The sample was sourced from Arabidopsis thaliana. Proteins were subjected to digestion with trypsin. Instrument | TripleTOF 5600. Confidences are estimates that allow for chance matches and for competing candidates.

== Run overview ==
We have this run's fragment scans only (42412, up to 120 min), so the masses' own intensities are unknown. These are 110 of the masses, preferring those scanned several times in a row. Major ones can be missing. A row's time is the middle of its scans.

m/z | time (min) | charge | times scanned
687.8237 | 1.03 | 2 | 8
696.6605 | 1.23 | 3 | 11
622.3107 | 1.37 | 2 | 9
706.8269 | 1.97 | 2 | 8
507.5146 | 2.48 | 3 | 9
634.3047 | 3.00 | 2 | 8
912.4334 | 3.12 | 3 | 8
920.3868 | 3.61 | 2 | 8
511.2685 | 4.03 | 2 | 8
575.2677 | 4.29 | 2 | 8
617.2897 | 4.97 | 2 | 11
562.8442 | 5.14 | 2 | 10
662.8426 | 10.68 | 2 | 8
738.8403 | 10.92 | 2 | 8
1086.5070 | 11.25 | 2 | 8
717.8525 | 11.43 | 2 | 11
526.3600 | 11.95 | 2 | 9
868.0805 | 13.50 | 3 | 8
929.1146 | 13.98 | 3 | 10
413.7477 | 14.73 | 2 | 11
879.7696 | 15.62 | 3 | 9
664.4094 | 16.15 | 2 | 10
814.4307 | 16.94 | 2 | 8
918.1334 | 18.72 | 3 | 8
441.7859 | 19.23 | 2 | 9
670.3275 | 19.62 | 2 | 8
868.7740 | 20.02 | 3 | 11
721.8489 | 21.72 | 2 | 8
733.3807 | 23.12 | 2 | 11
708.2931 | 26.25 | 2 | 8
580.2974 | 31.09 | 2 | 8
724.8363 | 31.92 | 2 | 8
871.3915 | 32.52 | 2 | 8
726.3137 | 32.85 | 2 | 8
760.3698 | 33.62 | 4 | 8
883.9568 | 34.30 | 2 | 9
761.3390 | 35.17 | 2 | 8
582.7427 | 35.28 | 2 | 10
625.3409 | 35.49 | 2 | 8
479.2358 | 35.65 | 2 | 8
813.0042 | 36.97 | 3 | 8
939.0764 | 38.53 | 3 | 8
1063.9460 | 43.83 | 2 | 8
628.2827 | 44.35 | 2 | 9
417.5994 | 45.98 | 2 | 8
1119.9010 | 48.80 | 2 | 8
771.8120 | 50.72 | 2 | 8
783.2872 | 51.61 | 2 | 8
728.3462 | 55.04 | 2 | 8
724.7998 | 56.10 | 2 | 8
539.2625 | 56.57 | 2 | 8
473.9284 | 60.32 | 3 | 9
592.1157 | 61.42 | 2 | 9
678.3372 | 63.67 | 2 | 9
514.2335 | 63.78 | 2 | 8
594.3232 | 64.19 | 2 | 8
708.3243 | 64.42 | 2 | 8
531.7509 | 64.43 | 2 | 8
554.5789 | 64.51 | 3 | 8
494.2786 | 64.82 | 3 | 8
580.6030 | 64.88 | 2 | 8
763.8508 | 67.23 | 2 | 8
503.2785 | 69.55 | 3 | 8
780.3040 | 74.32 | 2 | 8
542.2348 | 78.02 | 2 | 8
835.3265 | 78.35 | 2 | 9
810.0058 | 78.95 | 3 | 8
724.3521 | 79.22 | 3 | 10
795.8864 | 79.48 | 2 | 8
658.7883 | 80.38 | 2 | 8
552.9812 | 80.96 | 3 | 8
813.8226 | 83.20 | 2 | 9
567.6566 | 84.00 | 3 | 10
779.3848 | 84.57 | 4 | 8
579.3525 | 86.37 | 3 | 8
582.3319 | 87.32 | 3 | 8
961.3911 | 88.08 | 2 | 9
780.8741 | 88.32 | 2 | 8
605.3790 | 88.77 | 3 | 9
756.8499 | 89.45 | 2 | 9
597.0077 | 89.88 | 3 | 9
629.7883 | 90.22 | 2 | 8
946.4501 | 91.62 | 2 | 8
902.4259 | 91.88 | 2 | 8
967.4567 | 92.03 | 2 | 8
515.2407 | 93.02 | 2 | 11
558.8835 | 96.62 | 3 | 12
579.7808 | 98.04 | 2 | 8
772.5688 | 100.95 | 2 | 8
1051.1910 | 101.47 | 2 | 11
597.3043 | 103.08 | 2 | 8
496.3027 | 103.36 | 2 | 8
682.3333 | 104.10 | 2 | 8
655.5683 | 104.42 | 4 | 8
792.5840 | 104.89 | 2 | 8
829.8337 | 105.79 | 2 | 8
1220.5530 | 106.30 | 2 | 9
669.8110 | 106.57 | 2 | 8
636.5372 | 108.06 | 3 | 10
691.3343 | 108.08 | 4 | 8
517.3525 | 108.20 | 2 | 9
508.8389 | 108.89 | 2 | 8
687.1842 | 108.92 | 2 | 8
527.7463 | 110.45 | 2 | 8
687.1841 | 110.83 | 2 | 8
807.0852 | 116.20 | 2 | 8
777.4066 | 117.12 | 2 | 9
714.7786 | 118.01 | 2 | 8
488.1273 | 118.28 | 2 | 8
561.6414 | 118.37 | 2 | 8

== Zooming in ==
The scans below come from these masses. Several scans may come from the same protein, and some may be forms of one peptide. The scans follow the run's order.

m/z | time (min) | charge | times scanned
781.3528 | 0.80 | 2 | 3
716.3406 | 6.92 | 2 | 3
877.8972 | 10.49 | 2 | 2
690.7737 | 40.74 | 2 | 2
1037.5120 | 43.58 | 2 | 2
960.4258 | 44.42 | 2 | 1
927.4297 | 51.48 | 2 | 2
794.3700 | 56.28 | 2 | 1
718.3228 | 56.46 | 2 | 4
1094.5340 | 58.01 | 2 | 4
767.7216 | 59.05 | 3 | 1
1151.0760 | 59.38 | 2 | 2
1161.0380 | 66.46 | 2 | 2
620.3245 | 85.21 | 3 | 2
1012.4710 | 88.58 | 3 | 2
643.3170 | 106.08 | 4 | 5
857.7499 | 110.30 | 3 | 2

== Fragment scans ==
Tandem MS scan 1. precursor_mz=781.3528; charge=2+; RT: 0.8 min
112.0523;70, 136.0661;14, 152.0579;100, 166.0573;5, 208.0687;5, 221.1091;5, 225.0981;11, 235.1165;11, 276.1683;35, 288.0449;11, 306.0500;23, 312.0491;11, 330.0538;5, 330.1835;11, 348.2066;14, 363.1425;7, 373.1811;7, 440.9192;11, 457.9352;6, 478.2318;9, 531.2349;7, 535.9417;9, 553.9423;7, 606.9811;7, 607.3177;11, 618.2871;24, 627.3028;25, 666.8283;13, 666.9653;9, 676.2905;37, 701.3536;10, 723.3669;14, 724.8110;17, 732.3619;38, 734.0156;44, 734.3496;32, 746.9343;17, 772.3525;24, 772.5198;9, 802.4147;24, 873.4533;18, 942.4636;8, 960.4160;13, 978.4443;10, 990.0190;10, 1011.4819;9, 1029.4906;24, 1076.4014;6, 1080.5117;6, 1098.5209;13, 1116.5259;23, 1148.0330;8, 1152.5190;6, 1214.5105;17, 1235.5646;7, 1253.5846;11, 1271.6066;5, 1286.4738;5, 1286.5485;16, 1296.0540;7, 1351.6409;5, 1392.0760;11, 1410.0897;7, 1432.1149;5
Peak labels: 276.1683 = y2 | 478.2318 = y4 | 802.4147 = y7 | 873.4533 = y8 | 1214.5105 = y11 | 676.2905 = y12^2 | 724.8110 = y13^2 | 348.2066 = b3 | 1286.5485 = b12 | 373.1811 = y3-H2O | 942.4636 = y9-H3PO4 | 1029.4906 = y10-H3PO4 | 1116.5259 = y11-H3PO4 | 1253.5846 = y12-H3PO4 | 627.3028 = y12-H3PO4^2 | 732.3619 = precursor-H3PO4^2 | 772.3525 = precursor-H2O^2
Potential peptides:
* IPHSSS[Phospho]APNLSDTR (probable, 90%)
* IPHSS[Phospho]SAPNLSDTR (outside chance, 5%)
The doubt is over which residue is modified.
Protein: RING-type E3 ubiquitin transferase (AT9943_LOCUS14288, A0A7G2EW26)

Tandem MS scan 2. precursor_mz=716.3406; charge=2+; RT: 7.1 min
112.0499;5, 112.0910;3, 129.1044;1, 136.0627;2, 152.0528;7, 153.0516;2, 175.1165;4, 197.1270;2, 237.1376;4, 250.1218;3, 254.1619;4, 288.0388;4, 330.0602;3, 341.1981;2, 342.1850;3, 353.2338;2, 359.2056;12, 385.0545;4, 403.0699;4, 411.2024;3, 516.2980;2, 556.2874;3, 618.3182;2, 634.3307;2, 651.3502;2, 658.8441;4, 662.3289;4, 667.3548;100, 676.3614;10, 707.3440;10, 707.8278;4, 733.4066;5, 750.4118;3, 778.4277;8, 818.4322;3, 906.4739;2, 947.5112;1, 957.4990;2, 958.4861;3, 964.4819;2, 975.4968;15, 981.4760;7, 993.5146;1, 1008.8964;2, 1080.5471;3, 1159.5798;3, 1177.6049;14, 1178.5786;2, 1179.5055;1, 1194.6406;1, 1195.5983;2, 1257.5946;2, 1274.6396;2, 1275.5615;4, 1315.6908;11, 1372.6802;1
Peak labels: 175.1165 = y1 | 359.2056 = y3 | 1275.5615 = y10 | 254.1619 = b2 | 353.2338 = b3 | 516.2980 = b4 | 778.4277 = b6 | 906.4739 = b7 | 1257.5946 = b10 | 341.1981 = y3-H2O | 342.1850 = y3-NH3 | 556.2874 = y5-H3PO4 | 818.4322 = y7-H3PO4 | 981.4760 = y8-H3PO4 | 1080.5471 = y9-H3PO4 | 1177.6049 = y10-H3PO4 | 237.1376 = b2-NH3 | 662.3289 = b5-NH3 | 975.4968 = b8-H3PO4 | 1159.5798 = b10-H3PO4 | 667.3548 = precursor-H3PO4^2 | 707.3440 = precursor-H2O^2 | 707.8278 = precursor-NH3^2 | 197.1270 = internal PV
Potential peptides:
* RPVYYVQS[Phospho]PSR (secure, 98%)
Protein: Late embryogenesis abundant protein LEA-2 subgroup domain-containing protein (C24_LOCUS3711, A0A5S9WPI9)

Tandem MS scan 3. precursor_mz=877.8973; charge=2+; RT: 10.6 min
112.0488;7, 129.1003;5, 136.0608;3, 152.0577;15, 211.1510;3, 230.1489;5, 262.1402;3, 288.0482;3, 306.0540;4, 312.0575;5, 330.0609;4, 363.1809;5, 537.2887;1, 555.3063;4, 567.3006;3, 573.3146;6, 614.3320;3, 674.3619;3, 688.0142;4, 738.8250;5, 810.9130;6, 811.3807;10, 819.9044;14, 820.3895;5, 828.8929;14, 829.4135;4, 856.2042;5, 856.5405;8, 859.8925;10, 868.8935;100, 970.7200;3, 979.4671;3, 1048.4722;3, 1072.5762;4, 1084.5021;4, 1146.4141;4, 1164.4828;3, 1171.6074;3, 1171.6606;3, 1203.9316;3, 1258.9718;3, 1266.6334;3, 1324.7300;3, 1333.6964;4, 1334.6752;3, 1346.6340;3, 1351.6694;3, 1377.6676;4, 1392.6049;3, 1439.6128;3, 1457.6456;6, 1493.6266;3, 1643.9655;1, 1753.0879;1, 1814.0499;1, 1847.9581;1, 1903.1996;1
Peak labels: 262.1402 = y2 | 363.1809 = y3 | 573.3146 = y5 | 674.3619 = y6 | 1171.6074 = y10 | 1439.6128 = y12 | 1392.6049 = b12 | 1493.6266 = b13 | 811.3807 = b14^2 | 555.3063 = y5-H2O | 1084.5021 = b10-H3PO4 | 738.8250 = b13-NH3^2 | 828.8929 = precursor-H3PO4^2 | 868.8935 = precursor-H2O^2 | 230.1489 = internal TK
Potential peptides:
* ESVT[Phospho]SPDRETPLTKD (uncertain, 50%)
* ESVTS[Phospho]PDRETPLTKD (uncertain, 40%)
* ES[Phospho]VTSPDRETPLTKD (outside chance, 5%)
The doubt is over which residue is modified.
Protein: BZIP domain-containing protein (At1g06070, A0A178WMD0)

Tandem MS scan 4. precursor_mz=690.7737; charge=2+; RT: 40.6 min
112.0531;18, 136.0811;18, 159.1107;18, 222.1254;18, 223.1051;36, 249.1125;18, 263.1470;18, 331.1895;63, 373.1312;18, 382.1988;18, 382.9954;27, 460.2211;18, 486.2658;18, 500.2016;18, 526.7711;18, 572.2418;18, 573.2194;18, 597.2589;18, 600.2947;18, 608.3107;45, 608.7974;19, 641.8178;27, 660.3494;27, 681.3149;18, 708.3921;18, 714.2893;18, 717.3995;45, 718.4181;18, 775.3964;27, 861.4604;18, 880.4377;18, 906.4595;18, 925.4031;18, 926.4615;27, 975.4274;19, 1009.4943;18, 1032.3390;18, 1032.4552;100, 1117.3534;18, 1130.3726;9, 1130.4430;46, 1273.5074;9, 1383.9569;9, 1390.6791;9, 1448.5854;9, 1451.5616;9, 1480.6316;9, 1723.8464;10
Peak labels: 331.1895 = y3 | 660.3494 = y6 | 775.3964 = y7 | 906.4595 = y8 | 1130.4430 = y10 | 975.4274 = y9-H3PO4 | 1032.4552 = y10-H3PO4 | 1032.3390 = b9-H2O | 223.1051 = a2
Potential peptides:
* SYGS[Phospho]MDSLEPSK (secure, 98%)
Protein: AT5G14540 protein (At5g14540, B9DHK3)

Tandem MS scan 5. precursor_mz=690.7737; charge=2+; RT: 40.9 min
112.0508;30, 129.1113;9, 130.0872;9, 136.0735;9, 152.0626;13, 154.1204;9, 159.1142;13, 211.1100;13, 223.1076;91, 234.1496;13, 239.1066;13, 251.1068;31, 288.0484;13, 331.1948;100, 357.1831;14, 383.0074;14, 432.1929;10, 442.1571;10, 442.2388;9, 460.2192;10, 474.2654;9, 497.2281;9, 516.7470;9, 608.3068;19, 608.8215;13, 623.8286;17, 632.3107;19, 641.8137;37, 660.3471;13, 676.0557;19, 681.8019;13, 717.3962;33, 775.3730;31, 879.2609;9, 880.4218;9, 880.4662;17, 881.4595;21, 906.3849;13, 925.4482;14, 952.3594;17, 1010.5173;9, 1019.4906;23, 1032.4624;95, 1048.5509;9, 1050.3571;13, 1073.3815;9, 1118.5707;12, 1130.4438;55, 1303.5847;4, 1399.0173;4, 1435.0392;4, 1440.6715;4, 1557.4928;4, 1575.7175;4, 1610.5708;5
Same precursor as scan 4 and at about the same time. Recurring here: that scan's y3, y6 and y10.
Peak labels: 234.1496 = y2 | 331.1948 = y3 | 660.3471 = y6 | 775.3730 = y7 | 1073.3815 = y9 | 1130.4438 = y10 | 251.1068 = b2 | 1050.3571 = b9 | 130.0872 = y1-NH3 | 442.2388 = y4-H2O | 1032.4624 = y10-H3PO4 | 516.7470 = y10-H3PO4^2 | 952.3594 = b9-H3PO4 | 223.1076 = a2 | 136.0735 = immonium Y
Potential peptides:
* SYGS[Phospho]MDSLEPSK (secure, 99%)
Protein: AT5G14540 protein (At5g14540, B9DHK3)

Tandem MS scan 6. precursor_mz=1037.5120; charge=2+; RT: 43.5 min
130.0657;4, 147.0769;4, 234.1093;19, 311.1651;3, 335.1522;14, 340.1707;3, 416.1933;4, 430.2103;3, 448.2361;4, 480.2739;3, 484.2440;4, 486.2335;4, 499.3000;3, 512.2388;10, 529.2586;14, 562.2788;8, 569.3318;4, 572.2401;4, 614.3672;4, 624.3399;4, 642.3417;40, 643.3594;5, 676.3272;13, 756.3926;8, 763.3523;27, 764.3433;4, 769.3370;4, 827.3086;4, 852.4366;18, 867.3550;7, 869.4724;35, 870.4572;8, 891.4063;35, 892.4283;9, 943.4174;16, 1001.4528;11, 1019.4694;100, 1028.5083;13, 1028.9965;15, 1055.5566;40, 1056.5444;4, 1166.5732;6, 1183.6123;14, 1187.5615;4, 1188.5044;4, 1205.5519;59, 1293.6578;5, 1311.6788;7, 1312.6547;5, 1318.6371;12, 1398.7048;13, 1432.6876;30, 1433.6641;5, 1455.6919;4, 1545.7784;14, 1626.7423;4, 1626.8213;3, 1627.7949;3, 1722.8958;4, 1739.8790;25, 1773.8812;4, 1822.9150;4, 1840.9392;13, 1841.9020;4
Peak labels: 147.0769 = y1 | 234.1093 = y2 | 335.1522 = y3 | 448.2361 = y4 | 562.2788 = y5 | 676.3272 = y7 | 763.3523 = y8 | 891.4063 = y9 | 1019.4694 = y10 | 1205.5519 = y11 | 1318.6371 = y12 | 1432.6876 = y13 | 1545.7784 = y14 | 1773.8812 = y16 | 416.1933 = b4 | 529.2586 = b5 | 642.3417 = b6 | 756.3926 = b7 | 869.4724 = b8 | 1055.5566 = b9 | 1183.6123 = b10 | 1311.6788 = b11 | 1398.7048 = b12 | 1455.6919 = b13 | 1626.8213 = b15 | 1739.8790 = b16 | 1840.9392 = b17 | 1001.4528 = y10-H2O | 1187.5615 = y11-H2O | 1188.5044 = y11-NH3 | 512.2388 = b5-NH3 | 624.3399 = b6-H2O | 852.4366 = b8-NH3 | 1166.5732 = b10-NH3 | 1293.6578 = b11-H2O | 1722.8958 = b16-NH3 | 1822.9150 = b17-H2O | 1028.5083 = precursor-H2O^2 | 1028.9965 = precursor-NH3^2 | 764.3433 = y8 M+1 | 1056.5444 = b9 M+1
Potential peptides:
* QATDIINLWQQSGGNLTSQ (secure, 98%)
Protein: Small ribosomal subunit protein cS23z (At1g68590, Q9SX22)

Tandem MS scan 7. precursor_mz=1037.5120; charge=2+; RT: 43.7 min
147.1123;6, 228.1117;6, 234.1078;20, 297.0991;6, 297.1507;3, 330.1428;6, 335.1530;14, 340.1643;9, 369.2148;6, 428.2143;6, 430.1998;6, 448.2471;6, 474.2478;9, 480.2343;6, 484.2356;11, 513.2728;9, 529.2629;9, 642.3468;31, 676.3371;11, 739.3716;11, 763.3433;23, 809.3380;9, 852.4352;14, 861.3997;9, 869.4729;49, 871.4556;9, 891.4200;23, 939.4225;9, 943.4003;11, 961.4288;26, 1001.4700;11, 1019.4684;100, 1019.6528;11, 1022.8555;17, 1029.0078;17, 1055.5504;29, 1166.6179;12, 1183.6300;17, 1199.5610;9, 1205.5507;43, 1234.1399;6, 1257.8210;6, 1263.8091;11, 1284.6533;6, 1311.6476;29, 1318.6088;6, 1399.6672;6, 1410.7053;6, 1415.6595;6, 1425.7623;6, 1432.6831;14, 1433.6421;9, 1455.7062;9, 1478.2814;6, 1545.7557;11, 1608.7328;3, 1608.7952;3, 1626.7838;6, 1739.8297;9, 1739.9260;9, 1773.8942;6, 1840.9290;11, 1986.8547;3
Same precursor as scan 6 and at about the same time. Shared peaks include that scan's y8, y9, y10, y11, y12, y13, y14 and y16.
Peak labels: 234.1078 = y2 | 335.1530 = y3 | 448.2471 = y4 | 676.3371 = y7 | 763.3433 = y8 | 891.4200 = y9 | 1019.4684 = y10 | 1205.5507 = y11 | 1318.6088 = y12 | 1432.6831 = y13 | 1545.7557 = y14 | 1773.8942 = y16 | 529.2629 = b5 | 642.3468 = b6 | 869.4729 = b8 | 1055.5504 = b9 | 1183.6300 = b10 | 1311.6476 = b11 | 1455.7062 = b13 | 1626.7838 = b15 | 1739.8297 = b16 | 1840.9290 = b17 | 1001.4700 = y10-H2O | 1415.6595 = y13-NH3 | 739.3716 = b7-NH3 | 852.4352 = b8-NH3 | 1166.6179 = b10-NH3 | 1608.7952 = b15-H2O | 1029.0078 = precursor-NH3^2 | 330.1428 = internal QSGG
Potential peptides:
* QATDIINLWQQSGGNLTSQ (probable, 95%)
Protein: Small ribosomal subunit protein cS23z (At1g68590, Q9SX22)

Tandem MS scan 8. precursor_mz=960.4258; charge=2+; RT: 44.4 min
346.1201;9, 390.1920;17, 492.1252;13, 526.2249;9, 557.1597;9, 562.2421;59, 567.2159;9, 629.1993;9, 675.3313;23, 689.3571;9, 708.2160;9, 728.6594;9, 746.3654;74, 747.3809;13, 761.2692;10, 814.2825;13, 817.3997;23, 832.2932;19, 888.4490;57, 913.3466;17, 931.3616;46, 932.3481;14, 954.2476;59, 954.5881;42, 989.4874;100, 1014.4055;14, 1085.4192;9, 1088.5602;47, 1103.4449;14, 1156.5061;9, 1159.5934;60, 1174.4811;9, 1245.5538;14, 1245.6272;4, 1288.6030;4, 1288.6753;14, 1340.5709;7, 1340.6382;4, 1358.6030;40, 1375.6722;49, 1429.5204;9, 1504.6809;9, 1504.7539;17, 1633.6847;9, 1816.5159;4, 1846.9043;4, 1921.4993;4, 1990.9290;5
Peak labels: 390.1920 = y4 | 562.2421 = y6 | 675.3313 = y7 | 746.3654 = y8 | 817.3997 = y9 | 888.4490 = y10 | 989.4874 = y11 | 1088.5602 = y12 | 1159.5934 = y13 | 1375.6722 = y15 | 1504.6809 = y16 | 761.2692 = b7 | 832.2932 = b8 | 931.3616 = b9 | 1103.4449 = b11 | 1174.4811 = b12 | 1358.6030 = b14 | 814.2825 = b8-H2O | 913.3466 = b9-H2O | 1014.4055 = b10-H2O | 1085.4192 = b11-H2O | 1340.5709 = b14-H2O | 346.1201 = internal EES | 747.3809 = y8 M+1
Potential peptides:
* DNGEESEAVTAAAIGDGGEK (secure, 99%)
Protein: hypothetical protein (At4g37300, A0A7G2F438)

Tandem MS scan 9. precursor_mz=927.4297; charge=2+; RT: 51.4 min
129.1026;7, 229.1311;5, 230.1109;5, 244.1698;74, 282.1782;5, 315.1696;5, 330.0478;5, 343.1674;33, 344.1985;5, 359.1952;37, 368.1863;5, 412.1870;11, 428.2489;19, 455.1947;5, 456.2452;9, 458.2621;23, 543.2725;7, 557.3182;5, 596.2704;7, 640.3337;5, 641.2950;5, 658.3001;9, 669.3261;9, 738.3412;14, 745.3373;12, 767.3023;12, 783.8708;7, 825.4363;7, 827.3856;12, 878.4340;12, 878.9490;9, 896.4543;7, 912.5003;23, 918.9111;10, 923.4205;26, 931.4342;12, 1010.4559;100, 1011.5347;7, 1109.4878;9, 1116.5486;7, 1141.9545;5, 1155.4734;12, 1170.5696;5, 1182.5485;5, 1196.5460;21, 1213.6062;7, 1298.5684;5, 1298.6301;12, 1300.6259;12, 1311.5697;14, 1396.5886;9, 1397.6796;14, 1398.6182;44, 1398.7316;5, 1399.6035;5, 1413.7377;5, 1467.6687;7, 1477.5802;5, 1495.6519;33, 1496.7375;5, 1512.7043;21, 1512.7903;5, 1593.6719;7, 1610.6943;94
Peak labels: 244.1698 = y2 | 359.1952 = y3 | 458.2621 = y4 | 557.3182 = y5 | 738.3412 = y6 | 923.4205 = y8 | 1010.4559 = y9 | 1109.4878 = y10 | 1196.5460 = y11 | 1311.5697 = y12 | 1398.6182 = y13 | 343.1674 = b3 | 456.2452 = b4 | 543.2725 = b5 | 658.3001 = b6 | 745.3373 = b7 | 931.4342 = b9 | 1116.5486 = b11 | 1396.5886 = b13 | 1495.6519 = b14 | 1610.6943 = b15 | 129.1026 = y1-H2O | 825.4363 = y8-H3PO4 | 912.5003 = y9-H3PO4 | 1011.5347 = y10-H3PO4 | 1213.6062 = y12-H3PO4 | 1300.6259 = y13-H3PO4 | 1413.7377 = y14-H3PO4 | 641.2950 = b6-NH3 | 827.3856 = b8-NH3 | 1298.6301 = b13-H3PO4 | 1397.6796 = b14-H3PO4 | 1512.7043 = b15-H3PO4 | 1593.6719 = b15-NH3 | 315.1696 = a3 | 428.2489 = a4 | 1467.6687 = a14 | 878.4340 = precursor-H3PO4^2 | 918.9111 = precursor-NH3^2 | 878.9490 = precursor-H3PO4^2 M+1 | 1399.6035 = y13 M+1
Potential peptides:
* LDNLSDSVSGQT[Phospho]VVDPK (secure, 99%)
Protein: Protein STABILIZED1 (STA1, Q9ZT71)

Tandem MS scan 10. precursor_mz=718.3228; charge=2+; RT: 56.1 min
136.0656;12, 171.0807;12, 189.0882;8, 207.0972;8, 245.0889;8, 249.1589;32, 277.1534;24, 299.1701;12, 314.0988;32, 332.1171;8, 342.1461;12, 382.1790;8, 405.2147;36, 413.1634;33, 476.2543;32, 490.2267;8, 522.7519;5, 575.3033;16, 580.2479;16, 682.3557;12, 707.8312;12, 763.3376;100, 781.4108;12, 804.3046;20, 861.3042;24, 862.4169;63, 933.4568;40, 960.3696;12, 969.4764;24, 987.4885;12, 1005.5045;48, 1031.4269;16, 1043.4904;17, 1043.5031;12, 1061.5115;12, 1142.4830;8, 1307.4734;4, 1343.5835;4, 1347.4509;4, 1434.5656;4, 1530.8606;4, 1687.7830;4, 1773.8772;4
Peak labels: 490.2267 = y6 | 804.3046 = y8 | 861.3042 = y9 | 960.3696 = y10 | 1031.4269 = y11 | 580.2479 = y12^2 | 277.1534 = b2 | 405.2147 = b3 | 476.2543 = b4 | 575.3033 = b5 | 763.3376 = y9-H3PO4 | 382.1790 = y9-H3PO4^2 | 862.4169 = y10-H3PO4 | 933.4568 = y11-H3PO4 | 1061.5115 = y12-H3PO4 | 1142.4830 = y12-NH3 | 249.1589 = a2 | 299.1701 = internal QAV
Potential peptides:
* YLQAVGS[Phospho]FGGGGSR (probable, 85%)
Protein: RING-type E3 ubiquitin transferase (AT9943_LOCUS14288, A0A7G2EW26)

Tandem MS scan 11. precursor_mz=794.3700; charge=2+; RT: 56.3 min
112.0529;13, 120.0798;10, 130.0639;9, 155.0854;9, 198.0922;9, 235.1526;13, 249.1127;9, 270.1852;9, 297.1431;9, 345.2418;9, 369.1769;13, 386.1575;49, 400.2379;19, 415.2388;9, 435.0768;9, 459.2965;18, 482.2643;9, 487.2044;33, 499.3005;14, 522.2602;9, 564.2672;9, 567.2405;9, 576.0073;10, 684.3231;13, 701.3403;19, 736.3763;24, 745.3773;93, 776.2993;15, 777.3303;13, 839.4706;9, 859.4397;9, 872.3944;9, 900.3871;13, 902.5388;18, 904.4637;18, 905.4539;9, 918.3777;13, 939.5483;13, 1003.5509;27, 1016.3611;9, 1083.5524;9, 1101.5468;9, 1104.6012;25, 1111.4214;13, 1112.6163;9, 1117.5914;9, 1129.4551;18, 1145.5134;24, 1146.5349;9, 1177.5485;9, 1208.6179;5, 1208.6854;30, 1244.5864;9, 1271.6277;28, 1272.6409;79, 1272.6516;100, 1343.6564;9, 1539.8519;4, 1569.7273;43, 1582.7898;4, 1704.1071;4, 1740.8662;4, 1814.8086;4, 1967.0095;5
Peak labels: 345.2418 = y3 | 459.2965 = y4 | 1101.5468 = y10 | 386.1575 = b3 | 487.2044 = b4 | 1016.3611 = b9 | 1129.4551 = b10 | 902.5388 = y9-H3PO4 | 1003.5509 = y10-H3PO4 | 1083.5524 = y10-H2O | 1104.6012 = y11-H3PO4 | 918.3777 = b9-H3PO4 | 1111.4214 = b10-H2O | 1145.5134 = b11-H3PO4 | 1244.5864 = b12-H3PO4 | 1343.6564 = b13-H3PO4 | 745.3773 = precursor-H3PO4^2 | 120.0798 = immonium F | 1146.5349 = b11-H3PO4 M+1
Potential peptides:
* [Gln->pyro-Glu]-QHHTTGS[Phospho]GFINVVK (probable, 85%)
* [Gln->pyro-Glu]-QHHTT[Phospho]GSGFINVVK (outside chance, 10%)
The doubt is over which residue is modified.
Protein: hypothetical protein (At4g37300, A0A7G2F438)

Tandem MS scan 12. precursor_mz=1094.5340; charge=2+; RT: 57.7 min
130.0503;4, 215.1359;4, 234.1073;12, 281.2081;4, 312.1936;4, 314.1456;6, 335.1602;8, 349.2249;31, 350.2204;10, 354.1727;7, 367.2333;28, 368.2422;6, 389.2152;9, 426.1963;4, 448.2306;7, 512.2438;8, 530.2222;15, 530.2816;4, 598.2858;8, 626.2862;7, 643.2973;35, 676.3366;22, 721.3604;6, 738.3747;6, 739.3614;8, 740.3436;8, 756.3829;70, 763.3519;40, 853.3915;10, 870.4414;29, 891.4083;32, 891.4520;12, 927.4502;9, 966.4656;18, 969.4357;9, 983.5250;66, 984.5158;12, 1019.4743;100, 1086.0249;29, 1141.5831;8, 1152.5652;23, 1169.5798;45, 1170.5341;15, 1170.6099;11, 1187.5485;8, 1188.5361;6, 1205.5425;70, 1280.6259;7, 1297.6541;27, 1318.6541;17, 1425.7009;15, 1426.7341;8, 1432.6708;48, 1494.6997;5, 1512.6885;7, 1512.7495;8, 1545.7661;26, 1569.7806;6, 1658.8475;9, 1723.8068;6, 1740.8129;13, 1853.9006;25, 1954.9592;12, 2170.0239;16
Against scan 6, the neutral mass is about 114.04 Da heavier. The peaks in common include that scan's y7, y8, y9, y10, y11, y12, y13 and y14. Moved by the same mass: scan 6's b5 to 643.2973 (b6 here), b6 to 756.3829 (b7 here), b7 to 870.4414 (b8 here), b8 to 983.5250 (b9 here), b9 to 1169.5798 (b10 here).
Peak labels: 234.1073 = y2 | 335.1602 = y3 | 448.2306 = y4 | 676.3366 = y7 | 763.3519 = y8 | 891.4083 = y9 | 1019.4743 = y10 | 1205.5425 = y11 | 1318.6541 = y12 | 1432.6708 = y13 | 1545.7661 = y14 | 1658.8475 = y15 | 314.1456 = b3 | 530.2222 = b5 | 643.2973 = b6 | 756.3829 = b7 | 870.4414 = b8 | 983.5250 = b9 | 1169.5798 = b10 | 1297.6541 = b11 | 1425.7009 = b12 | 1512.7495 = b13 | 1569.7806 = b14 | 1740.8129 = b16 | 1853.9006 = b17 | 1954.9592 = b18 | 130.0503 = y1-NH3 | 1187.5485 = y11-H2O | 1188.5361 = y11-NH3 | 626.2862 = b6-NH3 | 738.3747 = b7-H2O | 739.3614 = b7-NH3 | 853.3915 = b8-NH3 | 966.4656 = b9-NH3 | 1152.5652 = b10-NH3 | 1280.6259 = b11-NH3 | 1494.6997 = b13-H2O | 1723.8068 = b16-NH3 | 1141.5831 = a10 | 1086.0249 = precursor-NH3^2 | 215.1359 = internal LT | 984.5158 = b9 M+1
Potential peptides:
* NQATDIINLWQQSGGNLTSQ (secure, 99%)
Protein: Small ribosomal subunit protein cS23z (At1g68590, Q9SX22)

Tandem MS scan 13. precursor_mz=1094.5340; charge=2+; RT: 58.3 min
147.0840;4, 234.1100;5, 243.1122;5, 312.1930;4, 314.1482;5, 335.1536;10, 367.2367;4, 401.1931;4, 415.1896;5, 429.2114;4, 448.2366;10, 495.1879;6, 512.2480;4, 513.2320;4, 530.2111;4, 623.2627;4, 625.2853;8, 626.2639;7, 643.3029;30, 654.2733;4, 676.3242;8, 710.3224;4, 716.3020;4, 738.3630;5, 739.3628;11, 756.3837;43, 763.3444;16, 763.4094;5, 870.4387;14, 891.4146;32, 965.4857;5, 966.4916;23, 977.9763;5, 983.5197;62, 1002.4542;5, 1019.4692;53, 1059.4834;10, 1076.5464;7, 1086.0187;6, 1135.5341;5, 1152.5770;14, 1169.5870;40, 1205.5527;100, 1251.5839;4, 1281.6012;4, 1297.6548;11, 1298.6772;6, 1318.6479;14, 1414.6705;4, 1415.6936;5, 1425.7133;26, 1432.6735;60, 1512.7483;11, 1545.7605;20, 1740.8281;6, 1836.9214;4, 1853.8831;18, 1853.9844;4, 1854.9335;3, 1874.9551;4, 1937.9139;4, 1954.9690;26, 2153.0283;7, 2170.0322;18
Same precursor as scan 12. The peaks in common include scan 12's y7, y8, y9, y10, y11, y12, y13 and y14.
Peak labels: 234.1100 = y2 | 335.1536 = y3 | 448.2366 = y4 | 676.3242 = y7 | 763.3444 = y8 | 891.4146 = y9 | 1019.4692 = y10 | 1205.5527 = y11 | 1318.6479 = y12 | 1432.6735 = y13 | 1545.7605 = y14 | 1874.9551 = y17 | 243.1122 = b2 | 314.1482 = b3 | 415.1896 = b4 | 530.2111 = b5 | 643.3029 = b6 | 756.3837 = b7 | 870.4387 = b8 | 983.5197 = b9 | 1169.5870 = b10 | 1297.6548 = b11 | 1425.7133 = b12 | 1512.7483 = b13 | 1740.8281 = b16 | 1853.8831 = b17 | 1954.9690 = b18 | 1002.4542 = y10-NH3 | 1414.6705 = y13-H2O | 1415.6936 = y13-NH3 | 625.2853 = b6-H2O | 626.2639 = b6-NH3 | 738.3630 = b7-H2O | 739.3628 = b7-NH3 | 965.4857 = b9-H2O | 966.4916 = b9-NH3 | 1152.5770 = b10-NH3 | 1836.9214 = b17-NH3 | 1937.9139 = b18-NH3 | 1086.0187 = precursor-NH3^2 | 1298.6772 = b11 M+1
Potential peptides:
* NQATDIINLWQQSGGNLTSQ (secure, 99%)
Protein: Small ribosomal subunit protein cS23z (At1g68590, Q9SX22)

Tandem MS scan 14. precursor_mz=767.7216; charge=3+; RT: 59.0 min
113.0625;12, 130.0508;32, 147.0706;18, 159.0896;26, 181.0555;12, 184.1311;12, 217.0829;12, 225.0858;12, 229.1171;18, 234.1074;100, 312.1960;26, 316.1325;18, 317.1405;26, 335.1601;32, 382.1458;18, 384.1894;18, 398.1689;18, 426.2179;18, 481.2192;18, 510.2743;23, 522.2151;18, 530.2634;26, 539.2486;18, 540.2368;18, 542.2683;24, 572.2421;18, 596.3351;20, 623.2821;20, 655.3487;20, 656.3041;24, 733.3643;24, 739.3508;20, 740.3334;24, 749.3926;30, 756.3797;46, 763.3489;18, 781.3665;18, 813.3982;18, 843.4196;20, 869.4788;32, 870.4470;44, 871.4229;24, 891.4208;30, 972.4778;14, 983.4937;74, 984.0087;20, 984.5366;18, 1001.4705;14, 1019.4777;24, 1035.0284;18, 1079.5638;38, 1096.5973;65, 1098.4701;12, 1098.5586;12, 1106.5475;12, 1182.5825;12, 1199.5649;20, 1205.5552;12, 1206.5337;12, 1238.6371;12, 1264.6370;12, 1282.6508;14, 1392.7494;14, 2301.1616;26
Against scan 12, the neutral mass is about 113.09 Da heavier. Shared peaks include that scan's y2, y3, y8, y9, y10 and y11. Moved by the same mass: scan 12's b6 to 756.3797 (b7 here), b7 to 869.4788 (b8 here), b9 to 1096.5973 (b10 here), b10 to 1282.6508 (b11 here).
Peak labels: 147.0706 = y1 | 234.1074 = y2 | 335.1601 = y3 | 763.3489 = y8 | 891.4208 = y9 | 1019.4777 = y10 | 1205.5552 = y11 | 756.3797 = b7 | 869.4788 = b8 | 983.4937 = b9 | 1096.5973 = b10 | 1282.6508 = b11 | 130.0508 = y1-NH3 | 217.0829 = y2-NH3 | 317.1405 = y3-H2O | 1001.4705 = y10-H2O | 510.2743 = b5-H2O | 739.3508 = b7-NH3 | 1079.5638 = b10-NH3 | 1264.6370 = b11-H2O | 1392.7494 = b12-H2O | 2301.1616 = precursor | 229.1171 = internal DI | 542.2683 = internal NLWQ | 159.0896 = immonium W
Potential peptides:
* LNQATDIINLWQQSGGNLTSQ (secure, 99%)
Protein: Small ribosomal subunit protein cS23z (At1g68590, Q9SX22)

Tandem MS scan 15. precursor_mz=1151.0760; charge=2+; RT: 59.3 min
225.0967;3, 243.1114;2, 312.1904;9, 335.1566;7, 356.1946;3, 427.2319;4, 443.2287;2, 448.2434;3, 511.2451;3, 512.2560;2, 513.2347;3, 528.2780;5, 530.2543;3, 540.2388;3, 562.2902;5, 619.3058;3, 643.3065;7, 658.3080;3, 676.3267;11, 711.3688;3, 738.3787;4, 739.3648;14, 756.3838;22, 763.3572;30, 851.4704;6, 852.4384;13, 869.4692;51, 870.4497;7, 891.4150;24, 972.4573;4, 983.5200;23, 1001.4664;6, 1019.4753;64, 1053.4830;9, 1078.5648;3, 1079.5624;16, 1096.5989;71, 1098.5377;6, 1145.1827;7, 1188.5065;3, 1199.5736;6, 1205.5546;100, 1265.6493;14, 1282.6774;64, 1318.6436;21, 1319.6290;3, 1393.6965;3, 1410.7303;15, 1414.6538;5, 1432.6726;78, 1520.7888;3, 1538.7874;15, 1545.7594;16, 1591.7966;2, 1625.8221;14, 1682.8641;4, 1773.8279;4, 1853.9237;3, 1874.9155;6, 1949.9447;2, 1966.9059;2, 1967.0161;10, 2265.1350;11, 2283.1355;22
The same neutral mass as scan 14, at another charge and at about the same time. The peaks in common include scan 14's b8, b10, b11, y3, y8, y9, y10 and y11.
Peak labels: 335.1566 = y3 | 448.2434 = y4 | 562.2902 = y5 | 619.3058 = y6 | 676.3267 = y7 | 763.3572 = y8 | 891.4150 = y9 | 1019.4753 = y10 | 1205.5546 = y11 | 1318.6436 = y12 | 1432.6726 = y13 | 1545.7594 = y14 | 1874.9155 = y17 | 356.1946 = b3 | 427.2319 = b4 | 528.2780 = b5 | 643.3065 = b6 | 756.3838 = b7 | 869.4692 = b8 | 983.5200 = b9 | 1096.5989 = b10 | 1282.6774 = b11 | 1410.7303 = b12 | 1538.7874 = b13 | 1625.8221 = b14 | 1682.8641 = b15 | 1853.9237 = b17 | 1967.0161 = b18 | 658.3080 = y7-H2O | 1001.4664 = y10-H2O | 1188.5065 = y11-NH3 | 1414.6538 = y13-H2O | 511.2451 = b5-NH3 | 738.3787 = b7-H2O | 739.3648 = b7-NH3 | 851.4704 = b8-H2O | 852.4384 = b8-NH3 | 1078.5648 = b10-H2O | 1079.5624 = b10-NH3 | 1265.6493 = b11-NH3 | 1393.6965 = b12-NH3 | 1520.7888 = b13-H2O | 1949.9447 = b18-NH3 | 243.1114 = internal NQ | 512.2560 = b5-NH3 M+1 | 1319.6290 = y12 M+1
Potential peptides:
* LNQATDIINLWQQSGGNLTSQ (secure, 99%)
Protein: Small ribosomal subunit protein cS23z (At1g68590, Q9SX22)

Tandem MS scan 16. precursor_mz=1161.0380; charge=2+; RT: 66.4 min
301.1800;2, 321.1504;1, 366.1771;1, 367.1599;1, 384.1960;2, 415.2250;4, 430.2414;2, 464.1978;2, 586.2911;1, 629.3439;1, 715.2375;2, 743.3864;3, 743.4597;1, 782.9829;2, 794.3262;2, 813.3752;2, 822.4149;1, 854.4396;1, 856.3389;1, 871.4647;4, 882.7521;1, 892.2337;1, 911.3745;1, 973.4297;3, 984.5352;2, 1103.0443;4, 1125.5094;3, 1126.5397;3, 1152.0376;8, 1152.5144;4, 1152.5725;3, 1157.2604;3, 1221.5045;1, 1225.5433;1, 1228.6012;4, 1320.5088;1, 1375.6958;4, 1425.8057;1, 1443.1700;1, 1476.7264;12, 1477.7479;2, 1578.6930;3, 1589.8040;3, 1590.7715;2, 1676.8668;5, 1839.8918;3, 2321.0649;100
Peak labels: 301.1800 = y3 | 415.2250 = y5 | 629.3439 = y7 | 743.3864 = y8 | 871.4647 = y9 | 984.5352 = y10 | 1228.6012 = y12 | 1375.6958 = y13 | 1476.7264 = y14 | 1589.8040 = y15 | 1676.8668 = y16 | 1839.8918 = y17 | 1578.6930 = b13 | 854.4396 = y9-NH3 | 384.1960 = b4-H3PO4 | 715.2375 = b6-NH3 | 1320.5088 = b11-NH3 | 1152.0376 = precursor-H2O^2 | 1152.5144 = precursor-NH3^2 | 2321.0649 = precursor | 1477.7479 = y14 M+1
Potential peptides:
* QSS[Phospho]VYSLTFDELQNTLGGPGK (uncertain, 45%)
* QS[Phospho]SVYSLTFDELQNTLGGPGK (uncertain, 40%)
* QSSVY[Phospho]SLTFDELQNTLGGPGK (outside chance, 10%)
The doubt is over which residue is modified.
Protein: ABSCISIC ACID-INSENSITIVE 5-like protein 7 (ABF4, Q9M7Q2)

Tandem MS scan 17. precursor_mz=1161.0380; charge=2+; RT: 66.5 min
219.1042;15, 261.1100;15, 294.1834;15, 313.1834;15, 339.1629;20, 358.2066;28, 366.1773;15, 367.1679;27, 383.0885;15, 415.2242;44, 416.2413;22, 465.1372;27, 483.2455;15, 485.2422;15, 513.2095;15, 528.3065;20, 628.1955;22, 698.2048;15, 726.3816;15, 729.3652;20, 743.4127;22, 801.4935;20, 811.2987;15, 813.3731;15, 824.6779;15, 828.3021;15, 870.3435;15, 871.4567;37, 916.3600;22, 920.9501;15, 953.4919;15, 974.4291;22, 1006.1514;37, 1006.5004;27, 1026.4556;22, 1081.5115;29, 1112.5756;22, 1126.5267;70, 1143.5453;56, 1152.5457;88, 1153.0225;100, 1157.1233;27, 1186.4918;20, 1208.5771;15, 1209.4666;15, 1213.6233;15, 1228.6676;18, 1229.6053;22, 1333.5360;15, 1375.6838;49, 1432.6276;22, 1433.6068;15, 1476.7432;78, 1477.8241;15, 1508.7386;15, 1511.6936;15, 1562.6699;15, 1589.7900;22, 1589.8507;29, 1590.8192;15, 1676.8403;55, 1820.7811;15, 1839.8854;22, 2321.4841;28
Peak labels: 358.2066 = y4 | 415.2242 = y5 | 528.3065 = y6 | 743.4127 = y8 | 871.4567 = y9 | 1375.6838 = y13 | 1476.7432 = y14 | 1589.7900 = y15 | 1676.8403 = y16 | 1839.8854 = y17 | 383.0885 = b3 | 726.3816 = y8-NH3 | 465.1372 = b4-NH3 | 628.1955 = b5-NH3 | 828.3021 = b7-NH3 | 1432.6276 = b12-H2O | 1433.6068 = b12-NH3 | 1152.5457 = precursor-NH3^2 | 1590.8192 = y15 M+1
Potential peptides:
* QSS[Phospho]VYSLTFDELQNTLGGPGK (uncertain, 55%)
* QS[Phospho]SVYSLTFDELQNTLGGPGK (uncertain, 40%)
* QSSVY[Phospho]SLTFDELQNTLGGPGK (outside chance, 5%)
The doubt is over which residue is modified.
Protein: ABSCISIC ACID-INSENSITIVE 5-like protein 7 (ABF4, Q9M7Q2)

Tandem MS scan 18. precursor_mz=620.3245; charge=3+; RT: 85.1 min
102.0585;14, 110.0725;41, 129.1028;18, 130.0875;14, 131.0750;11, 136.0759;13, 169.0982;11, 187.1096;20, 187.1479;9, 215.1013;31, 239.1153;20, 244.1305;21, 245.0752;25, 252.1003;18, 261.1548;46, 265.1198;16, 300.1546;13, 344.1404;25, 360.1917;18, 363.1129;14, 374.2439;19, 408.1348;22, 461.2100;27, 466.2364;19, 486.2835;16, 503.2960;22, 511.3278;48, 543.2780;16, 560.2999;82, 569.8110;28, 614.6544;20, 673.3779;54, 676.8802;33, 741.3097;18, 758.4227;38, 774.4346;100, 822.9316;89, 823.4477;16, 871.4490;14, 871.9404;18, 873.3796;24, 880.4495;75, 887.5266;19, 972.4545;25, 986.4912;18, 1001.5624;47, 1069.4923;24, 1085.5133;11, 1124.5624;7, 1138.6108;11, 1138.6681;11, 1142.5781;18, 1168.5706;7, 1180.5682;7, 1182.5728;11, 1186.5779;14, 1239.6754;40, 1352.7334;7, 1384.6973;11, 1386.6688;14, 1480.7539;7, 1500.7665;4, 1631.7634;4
Peak labels: 261.1548 = y2 | 374.2439 = y3 | 503.2960 = y4 | 560.2999 = y5 | 673.3779 = y6 | 774.4346 = y7 | 887.5266 = y8 | 1001.5624 = y9 | 1138.6108 = y10 | 569.8110 = y10^2 | 1239.6754 = y11 | 1352.7334 = y12 | 676.8802 = y12^2 | 758.4227 = y13^2 | 822.9316 = y14^2 | 880.4495 = y15^2 | 215.1013 = b2 | 344.1404 = b3 | 972.4545 = b8 | 1085.5133 = b9 | 543.2780 = b9^2 | 1186.5779 = b10 | 129.1028 = y1-H2O | 130.0875 = y1-NH3 | 244.1305 = y2-NH3 | 871.4490 = y15-H2O^2 | 871.9404 = y15-NH3^2 | 1168.5706 = b10-H2O | 187.1096 = a2 | 614.6544 = precursor-NH3^3 | 239.1153 = internal TH | 245.0752 = internal DE | 300.1546 = internal LGE | 408.1348 = internal DEY | 466.2364 = internal ITHN | 110.0725 = immonium H | 136.0759 = immonium Y
Potential peptides:
* VDEYITHNLTLGEINK (secure, 99%)
Protein: Alcohol dehydrogenase class-3 (ADH2, Q96533)

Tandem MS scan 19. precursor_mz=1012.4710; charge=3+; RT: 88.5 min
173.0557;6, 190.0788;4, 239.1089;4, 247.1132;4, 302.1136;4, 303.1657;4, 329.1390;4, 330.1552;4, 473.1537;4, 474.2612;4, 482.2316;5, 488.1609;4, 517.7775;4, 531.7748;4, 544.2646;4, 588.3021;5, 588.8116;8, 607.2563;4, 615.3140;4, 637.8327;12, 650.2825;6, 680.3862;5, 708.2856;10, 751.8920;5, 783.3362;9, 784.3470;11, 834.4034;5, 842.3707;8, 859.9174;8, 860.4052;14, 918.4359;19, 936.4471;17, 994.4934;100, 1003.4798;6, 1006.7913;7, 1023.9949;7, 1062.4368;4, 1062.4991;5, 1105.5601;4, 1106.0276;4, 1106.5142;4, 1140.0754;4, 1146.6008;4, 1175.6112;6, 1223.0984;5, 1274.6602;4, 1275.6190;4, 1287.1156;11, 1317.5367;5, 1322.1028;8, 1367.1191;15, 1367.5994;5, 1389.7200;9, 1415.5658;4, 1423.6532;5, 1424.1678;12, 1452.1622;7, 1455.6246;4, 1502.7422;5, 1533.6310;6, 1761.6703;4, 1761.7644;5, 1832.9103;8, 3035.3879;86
Peak labels: 190.0788 = y2 | 303.1657 = y3 | 1317.5367 = y12 | 1533.6310 = y14 | 1761.7644 = y16 | 834.4034 = b7 | 482.2316 = b8^2 | 1062.4991 = b9 | 531.7748 = b9^2 | 1175.6112 = b10 | 588.3021 = b10^2 | 1274.6602 = b11 | 637.8327 = b11^2 | 1389.7200 = b12 | 1502.7422 = b13 | 751.8920 = b13^2 | 859.9174 = b15^2 | 1832.9103 = b17 | 1023.9949 = b19^2 | 1105.5601 = b20^2 | 1287.1156 = b23^2 | 1367.1191 = b24^2 | 1423.6532 = b25^2 | 1452.1622 = b26^2 | 173.0557 = y2-NH3 | 1415.5658 = y13-NH3 | 1140.0754 = b21-H2O^2 | 1006.7913 = precursor-NH3^3 | 3035.3879 = precursor | 329.1390 = internal DGGV | 680.3862 = internal PIQEVI | 860.4052 = b15^2 M+1 | 1367.5994 = b24^2 M+1 | 1424.1678 = b25^2 M+1
Potential peptides:
* DHDKPIQEVIVDLTDGGVDYSFEC[Carbamidomethyl]IGN (secure, 99%)
Protein: Alcohol dehydrogenase class-3 (ADH2, Q96533)

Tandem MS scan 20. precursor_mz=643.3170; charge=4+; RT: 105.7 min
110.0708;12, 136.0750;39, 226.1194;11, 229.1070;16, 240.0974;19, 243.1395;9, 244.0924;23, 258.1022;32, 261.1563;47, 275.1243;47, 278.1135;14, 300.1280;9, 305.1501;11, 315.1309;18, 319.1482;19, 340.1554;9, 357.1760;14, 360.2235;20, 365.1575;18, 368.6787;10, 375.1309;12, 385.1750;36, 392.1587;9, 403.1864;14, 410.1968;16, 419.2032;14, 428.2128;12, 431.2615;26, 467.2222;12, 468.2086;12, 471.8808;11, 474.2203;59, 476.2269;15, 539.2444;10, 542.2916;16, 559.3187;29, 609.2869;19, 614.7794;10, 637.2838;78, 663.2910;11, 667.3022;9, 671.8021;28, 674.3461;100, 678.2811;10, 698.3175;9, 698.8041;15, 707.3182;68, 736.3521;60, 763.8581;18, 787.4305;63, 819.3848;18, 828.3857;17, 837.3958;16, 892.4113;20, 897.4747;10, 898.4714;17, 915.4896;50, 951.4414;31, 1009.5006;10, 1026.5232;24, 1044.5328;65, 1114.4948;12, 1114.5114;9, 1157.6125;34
Peak labels: 261.1563 = y2 | 360.2235 = y3 | 431.2615 = y4 | 559.3187 = y5 | 674.3461 = y6 | 787.4305 = y7 | 915.4896 = y8 | 1044.5328 = y9 | 1157.6125 = y10 | 275.1243 = b2 | 403.1864 = b3 | 474.2203 = b4 | 637.2838 = b5 | 319.1482 = b5^2 | 736.3521 = b6 | 368.6787 = b6^2 | 837.3958 = b7 | 419.2032 = b7^2 | 951.4414 = b8 | 476.2269 = b8^2 | 1114.5114 = b9 | 614.7794 = b10^2 | 671.8021 = b11^2 | 707.3182 = b12^2 | 471.8808 = b12^3 | 763.8581 = b13^2 | 828.3857 = b14^2 | 892.4113 = b15^2 | 542.2916 = y5-NH3 | 897.4747 = y8-H2O | 898.4714 = y8-NH3 | 1026.5232 = y9-H2O | 385.1750 = b3-H2O | 819.3848 = b7-H2O | 467.2222 = b8-H2O^2 | 663.2910 = b11-NH3^2 | 698.3175 = b12-H2O^2 | 698.8041 = b12-NH3^2 | 609.2869 = a5 | 244.0924 = internal DQ | 278.1135 = internal NY | 300.1280 = internal NNA | 315.1309 = internal DQA | 357.1760 = internal QLD | 392.1587 = internal NYN | 428.2128 = internal NALE | 110.0708 = immonium H | 136.0750 = immonium Y
Potential peptides:
* HHQAYVTNYNNALEQLDQAVNK (secure, 99%)
Protein: Superoxide dismutase [Mn] 1, mitochondrial (MSD1, O81235)

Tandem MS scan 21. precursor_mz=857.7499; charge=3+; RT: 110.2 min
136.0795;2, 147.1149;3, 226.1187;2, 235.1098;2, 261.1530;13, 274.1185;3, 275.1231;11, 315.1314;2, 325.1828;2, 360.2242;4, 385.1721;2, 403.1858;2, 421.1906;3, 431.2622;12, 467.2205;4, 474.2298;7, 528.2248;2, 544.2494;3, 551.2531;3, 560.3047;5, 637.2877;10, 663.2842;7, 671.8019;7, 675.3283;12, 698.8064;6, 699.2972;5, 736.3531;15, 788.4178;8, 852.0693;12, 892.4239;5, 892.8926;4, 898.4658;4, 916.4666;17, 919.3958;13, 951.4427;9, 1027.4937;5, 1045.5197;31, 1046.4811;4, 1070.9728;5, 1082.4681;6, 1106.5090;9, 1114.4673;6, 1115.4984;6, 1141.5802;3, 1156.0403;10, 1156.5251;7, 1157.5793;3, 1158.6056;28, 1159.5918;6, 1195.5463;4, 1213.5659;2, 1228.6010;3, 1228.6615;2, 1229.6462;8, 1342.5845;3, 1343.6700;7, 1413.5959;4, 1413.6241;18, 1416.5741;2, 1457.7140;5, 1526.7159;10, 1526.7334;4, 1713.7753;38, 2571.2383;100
Compared with scan 20, the neutral mass is about 0.99 Da heavier. Shared peaks include scan 20's b5, b6, b8, b11^2, b15^2, y2, y3 and y4. Shifted by that mass: scan 20's y5 to 560.3047, y6 to 675.3283, y7 to 788.4178, y8 to 916.4666, y9 to 1045.5197.
Peak labels: 147.1149 = y1 | 261.1530 = y2 | 360.2242 = y3 | 431.2622 = y4 | 560.3047 = y5 | 675.3283 = y6 | 788.4178 = y7 | 916.4666 = y8 | 1045.5197 = y9 | 1158.6056 = y10 | 1229.6462 = y11 | 1343.6700 = y12 | 1457.7140 = y13 | 275.1231 = b2 | 403.1858 = b3 | 474.2298 = b4 | 637.2877 = b5 | 736.3531 = b6 | 951.4427 = b8 | 1342.5845 = b11 | 671.8019 = b11^2 | 1413.6241 = b12 | 1526.7159 = b13 | 892.4239 = b15^2 | 1070.9728 = b18^2 | 1106.5090 = b19^2 | 1156.0403 = b20^2 | 898.4658 = y8-H2O | 1027.4937 = y9-H2O | 1141.5802 = y10-NH3 | 385.1721 = b3-H2O | 467.2205 = b8-H2O^2 | 663.2842 = b11-NH3^2 | 698.8064 = b12-NH3^2 | 852.0693 = precursor-NH3^3 | 2571.2383 = precursor | 235.1098 = internal AY | 699.2972 = b12-NH3^2 M+1 | 1156.5251 = b20^2 M+1 | 1159.5918 = y10 M+1
Potential peptides:
* HHQAYVTNYNNALEQLDQ[Deamidated]AVNK (probable, 90%)
Protein: Superoxide dismutase [Mn] 1, mitochondrial (MSD1, O81235)

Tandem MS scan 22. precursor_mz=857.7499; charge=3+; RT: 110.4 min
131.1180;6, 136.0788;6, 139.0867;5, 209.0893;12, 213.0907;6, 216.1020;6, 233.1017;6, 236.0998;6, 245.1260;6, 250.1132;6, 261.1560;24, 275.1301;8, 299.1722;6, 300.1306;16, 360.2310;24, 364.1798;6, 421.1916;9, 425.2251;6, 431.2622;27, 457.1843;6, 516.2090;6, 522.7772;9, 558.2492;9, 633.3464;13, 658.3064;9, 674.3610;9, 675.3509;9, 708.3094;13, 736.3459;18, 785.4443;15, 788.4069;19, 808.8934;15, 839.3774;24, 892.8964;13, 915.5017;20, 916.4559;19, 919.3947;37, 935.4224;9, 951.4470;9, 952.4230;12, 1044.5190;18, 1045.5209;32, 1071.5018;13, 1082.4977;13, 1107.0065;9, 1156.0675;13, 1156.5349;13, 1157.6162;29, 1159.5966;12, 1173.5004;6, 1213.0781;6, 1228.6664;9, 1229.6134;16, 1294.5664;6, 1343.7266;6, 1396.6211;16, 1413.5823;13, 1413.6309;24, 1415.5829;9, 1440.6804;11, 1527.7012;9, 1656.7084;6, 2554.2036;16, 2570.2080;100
Peak labels: 261.1560 = y2 | 360.2310 = y3 | 431.2622 = y4 | 674.3610 = y6 | 915.5017 = y8 | 1044.5190 = y9 | 522.7772 = y9^2 | 1157.6162 = y10 | 1228.6664 = y11 | 275.1301 = b2 | 736.3459 = b6 | 952.4230 = b8 | 558.2492 = b9^2 | 1527.7012 = b13 | 1656.7084 = b14 | 892.8964 = b15^2 | 1156.0675 = b20^2 | 1213.0781 = b21^2 | 457.1843 = b4-NH3 | 935.4224 = b8-NH3 | 1396.6211 = b12-H2O | 299.1722 = internal NAL | 300.1306 = internal NNA
Potential peptides:
* HHQAYVTN[Deamidated]YNNALEQLDQAVNK (uncertain, 45%)
* HHQAYVTNYNN[Deamidated]ALEQLDQAVNK (outside chance, 20%)
* HHQAYVTNYNNALEQLDQAVNK at M+1 (outside chance, 5%)
* HHQAYVTNYN[Deamidated]NALEQLDQAVNK (outside chance, 5%)
Protein: Superoxide dismutase [Mn] 1, mitochondrial (MSD1, O81235), if the peptide is right

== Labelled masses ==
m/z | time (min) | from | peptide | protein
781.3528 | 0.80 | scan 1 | IPHSSS[Phospho]APNLSDTR (site uncertain) | RING-type E3 ubiquitin transferase (A0A7G2EW26)
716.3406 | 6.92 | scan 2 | RPVYYVQS[Phospho]PSR | Late embryogenesis abundant protein LEA-2 subgroup domain-containing protein (A0A5S9WPI9)
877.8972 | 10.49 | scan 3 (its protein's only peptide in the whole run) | ESVT[Phospho]SPDRETPLTKD (site uncertain) | BZIP domain-containing protein (A0A178WMD0) (rests on one peptide)
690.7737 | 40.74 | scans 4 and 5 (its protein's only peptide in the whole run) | SYGS[Phospho]MDSLEPSK | AT5G14540 protein (B9DHK3) (rests on one peptide)
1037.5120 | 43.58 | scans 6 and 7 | QATDIINLWQQSGGNLTSQ | At1g68590
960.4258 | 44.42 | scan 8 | DNGEESEAVTAAAIGDGGEK | hypothetical protein (A0A7G2F438)
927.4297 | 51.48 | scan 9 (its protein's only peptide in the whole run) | LDNLSDSVSGQT[Phospho]VVDPK | STA1 (rests on one peptide)
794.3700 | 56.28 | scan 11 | [Gln->pyro-Glu]-QHHTTGS[Phospho]GFINVVK (site uncertain) | hypothetical protein (A0A7G2F438)
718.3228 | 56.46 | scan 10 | YLQAVGS[Phospho]FGGGGSR | RING-type E3 ubiquitin transferase (A0A7G2EW26)
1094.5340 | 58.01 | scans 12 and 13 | NQATDIINLWQQSGGNLTSQ | At1g68590
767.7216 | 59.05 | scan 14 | LNQATDIINLWQQSGGNLTSQ | At1g68590
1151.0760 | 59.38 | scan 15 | LNQATDIINLWQQSGGNLTSQ | At1g68590
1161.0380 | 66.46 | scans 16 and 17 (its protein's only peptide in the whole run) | QSS[Phospho]VYSLTFDELQNTLGGPGK (site uncertain) | ABF4 (rests on one peptide)
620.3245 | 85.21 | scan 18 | VDEYITHNLTLGEINK | ADH2
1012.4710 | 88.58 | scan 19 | DHDKPIQEVIVDLTDGGVDYSFEC[Carbamidomethyl]IGN | ADH2
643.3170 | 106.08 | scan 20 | HHQAYVTNYNNALEQLDQAVNK | MSD1
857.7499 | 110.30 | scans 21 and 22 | HHQAYVTNYNNALEQLDQ[Deamidated]AVNK | MSD1

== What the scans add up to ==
- Scans 1 and 10: 2 peptides of RING-type E3 ubiquitin transferase (AT9943_LOCUS14288, A0A7G2EW26). These scans cover residues 391-404 and 521-534 of its 812 residues.
- Scans 6, 7, 12, 13, 14 and 15: 3 peptides of Small ribosomal subunit protein cS23z (At1g68590, Q9SX22). These scans cover residues 146-166 of its 166 residues.
- Scans 8 and 11: 2 peptides of hypothetical protein (At4g37300, A0A7G2F438). These scans cover residues 105-118 and 120-139 of its 173 residues.
- Scans 18 and 19: 2 peptides of Alcohol dehydrogenase class-3 (ADH2, Q96533). These scans cover residues 248-274 and 345-360 of its 379 residues.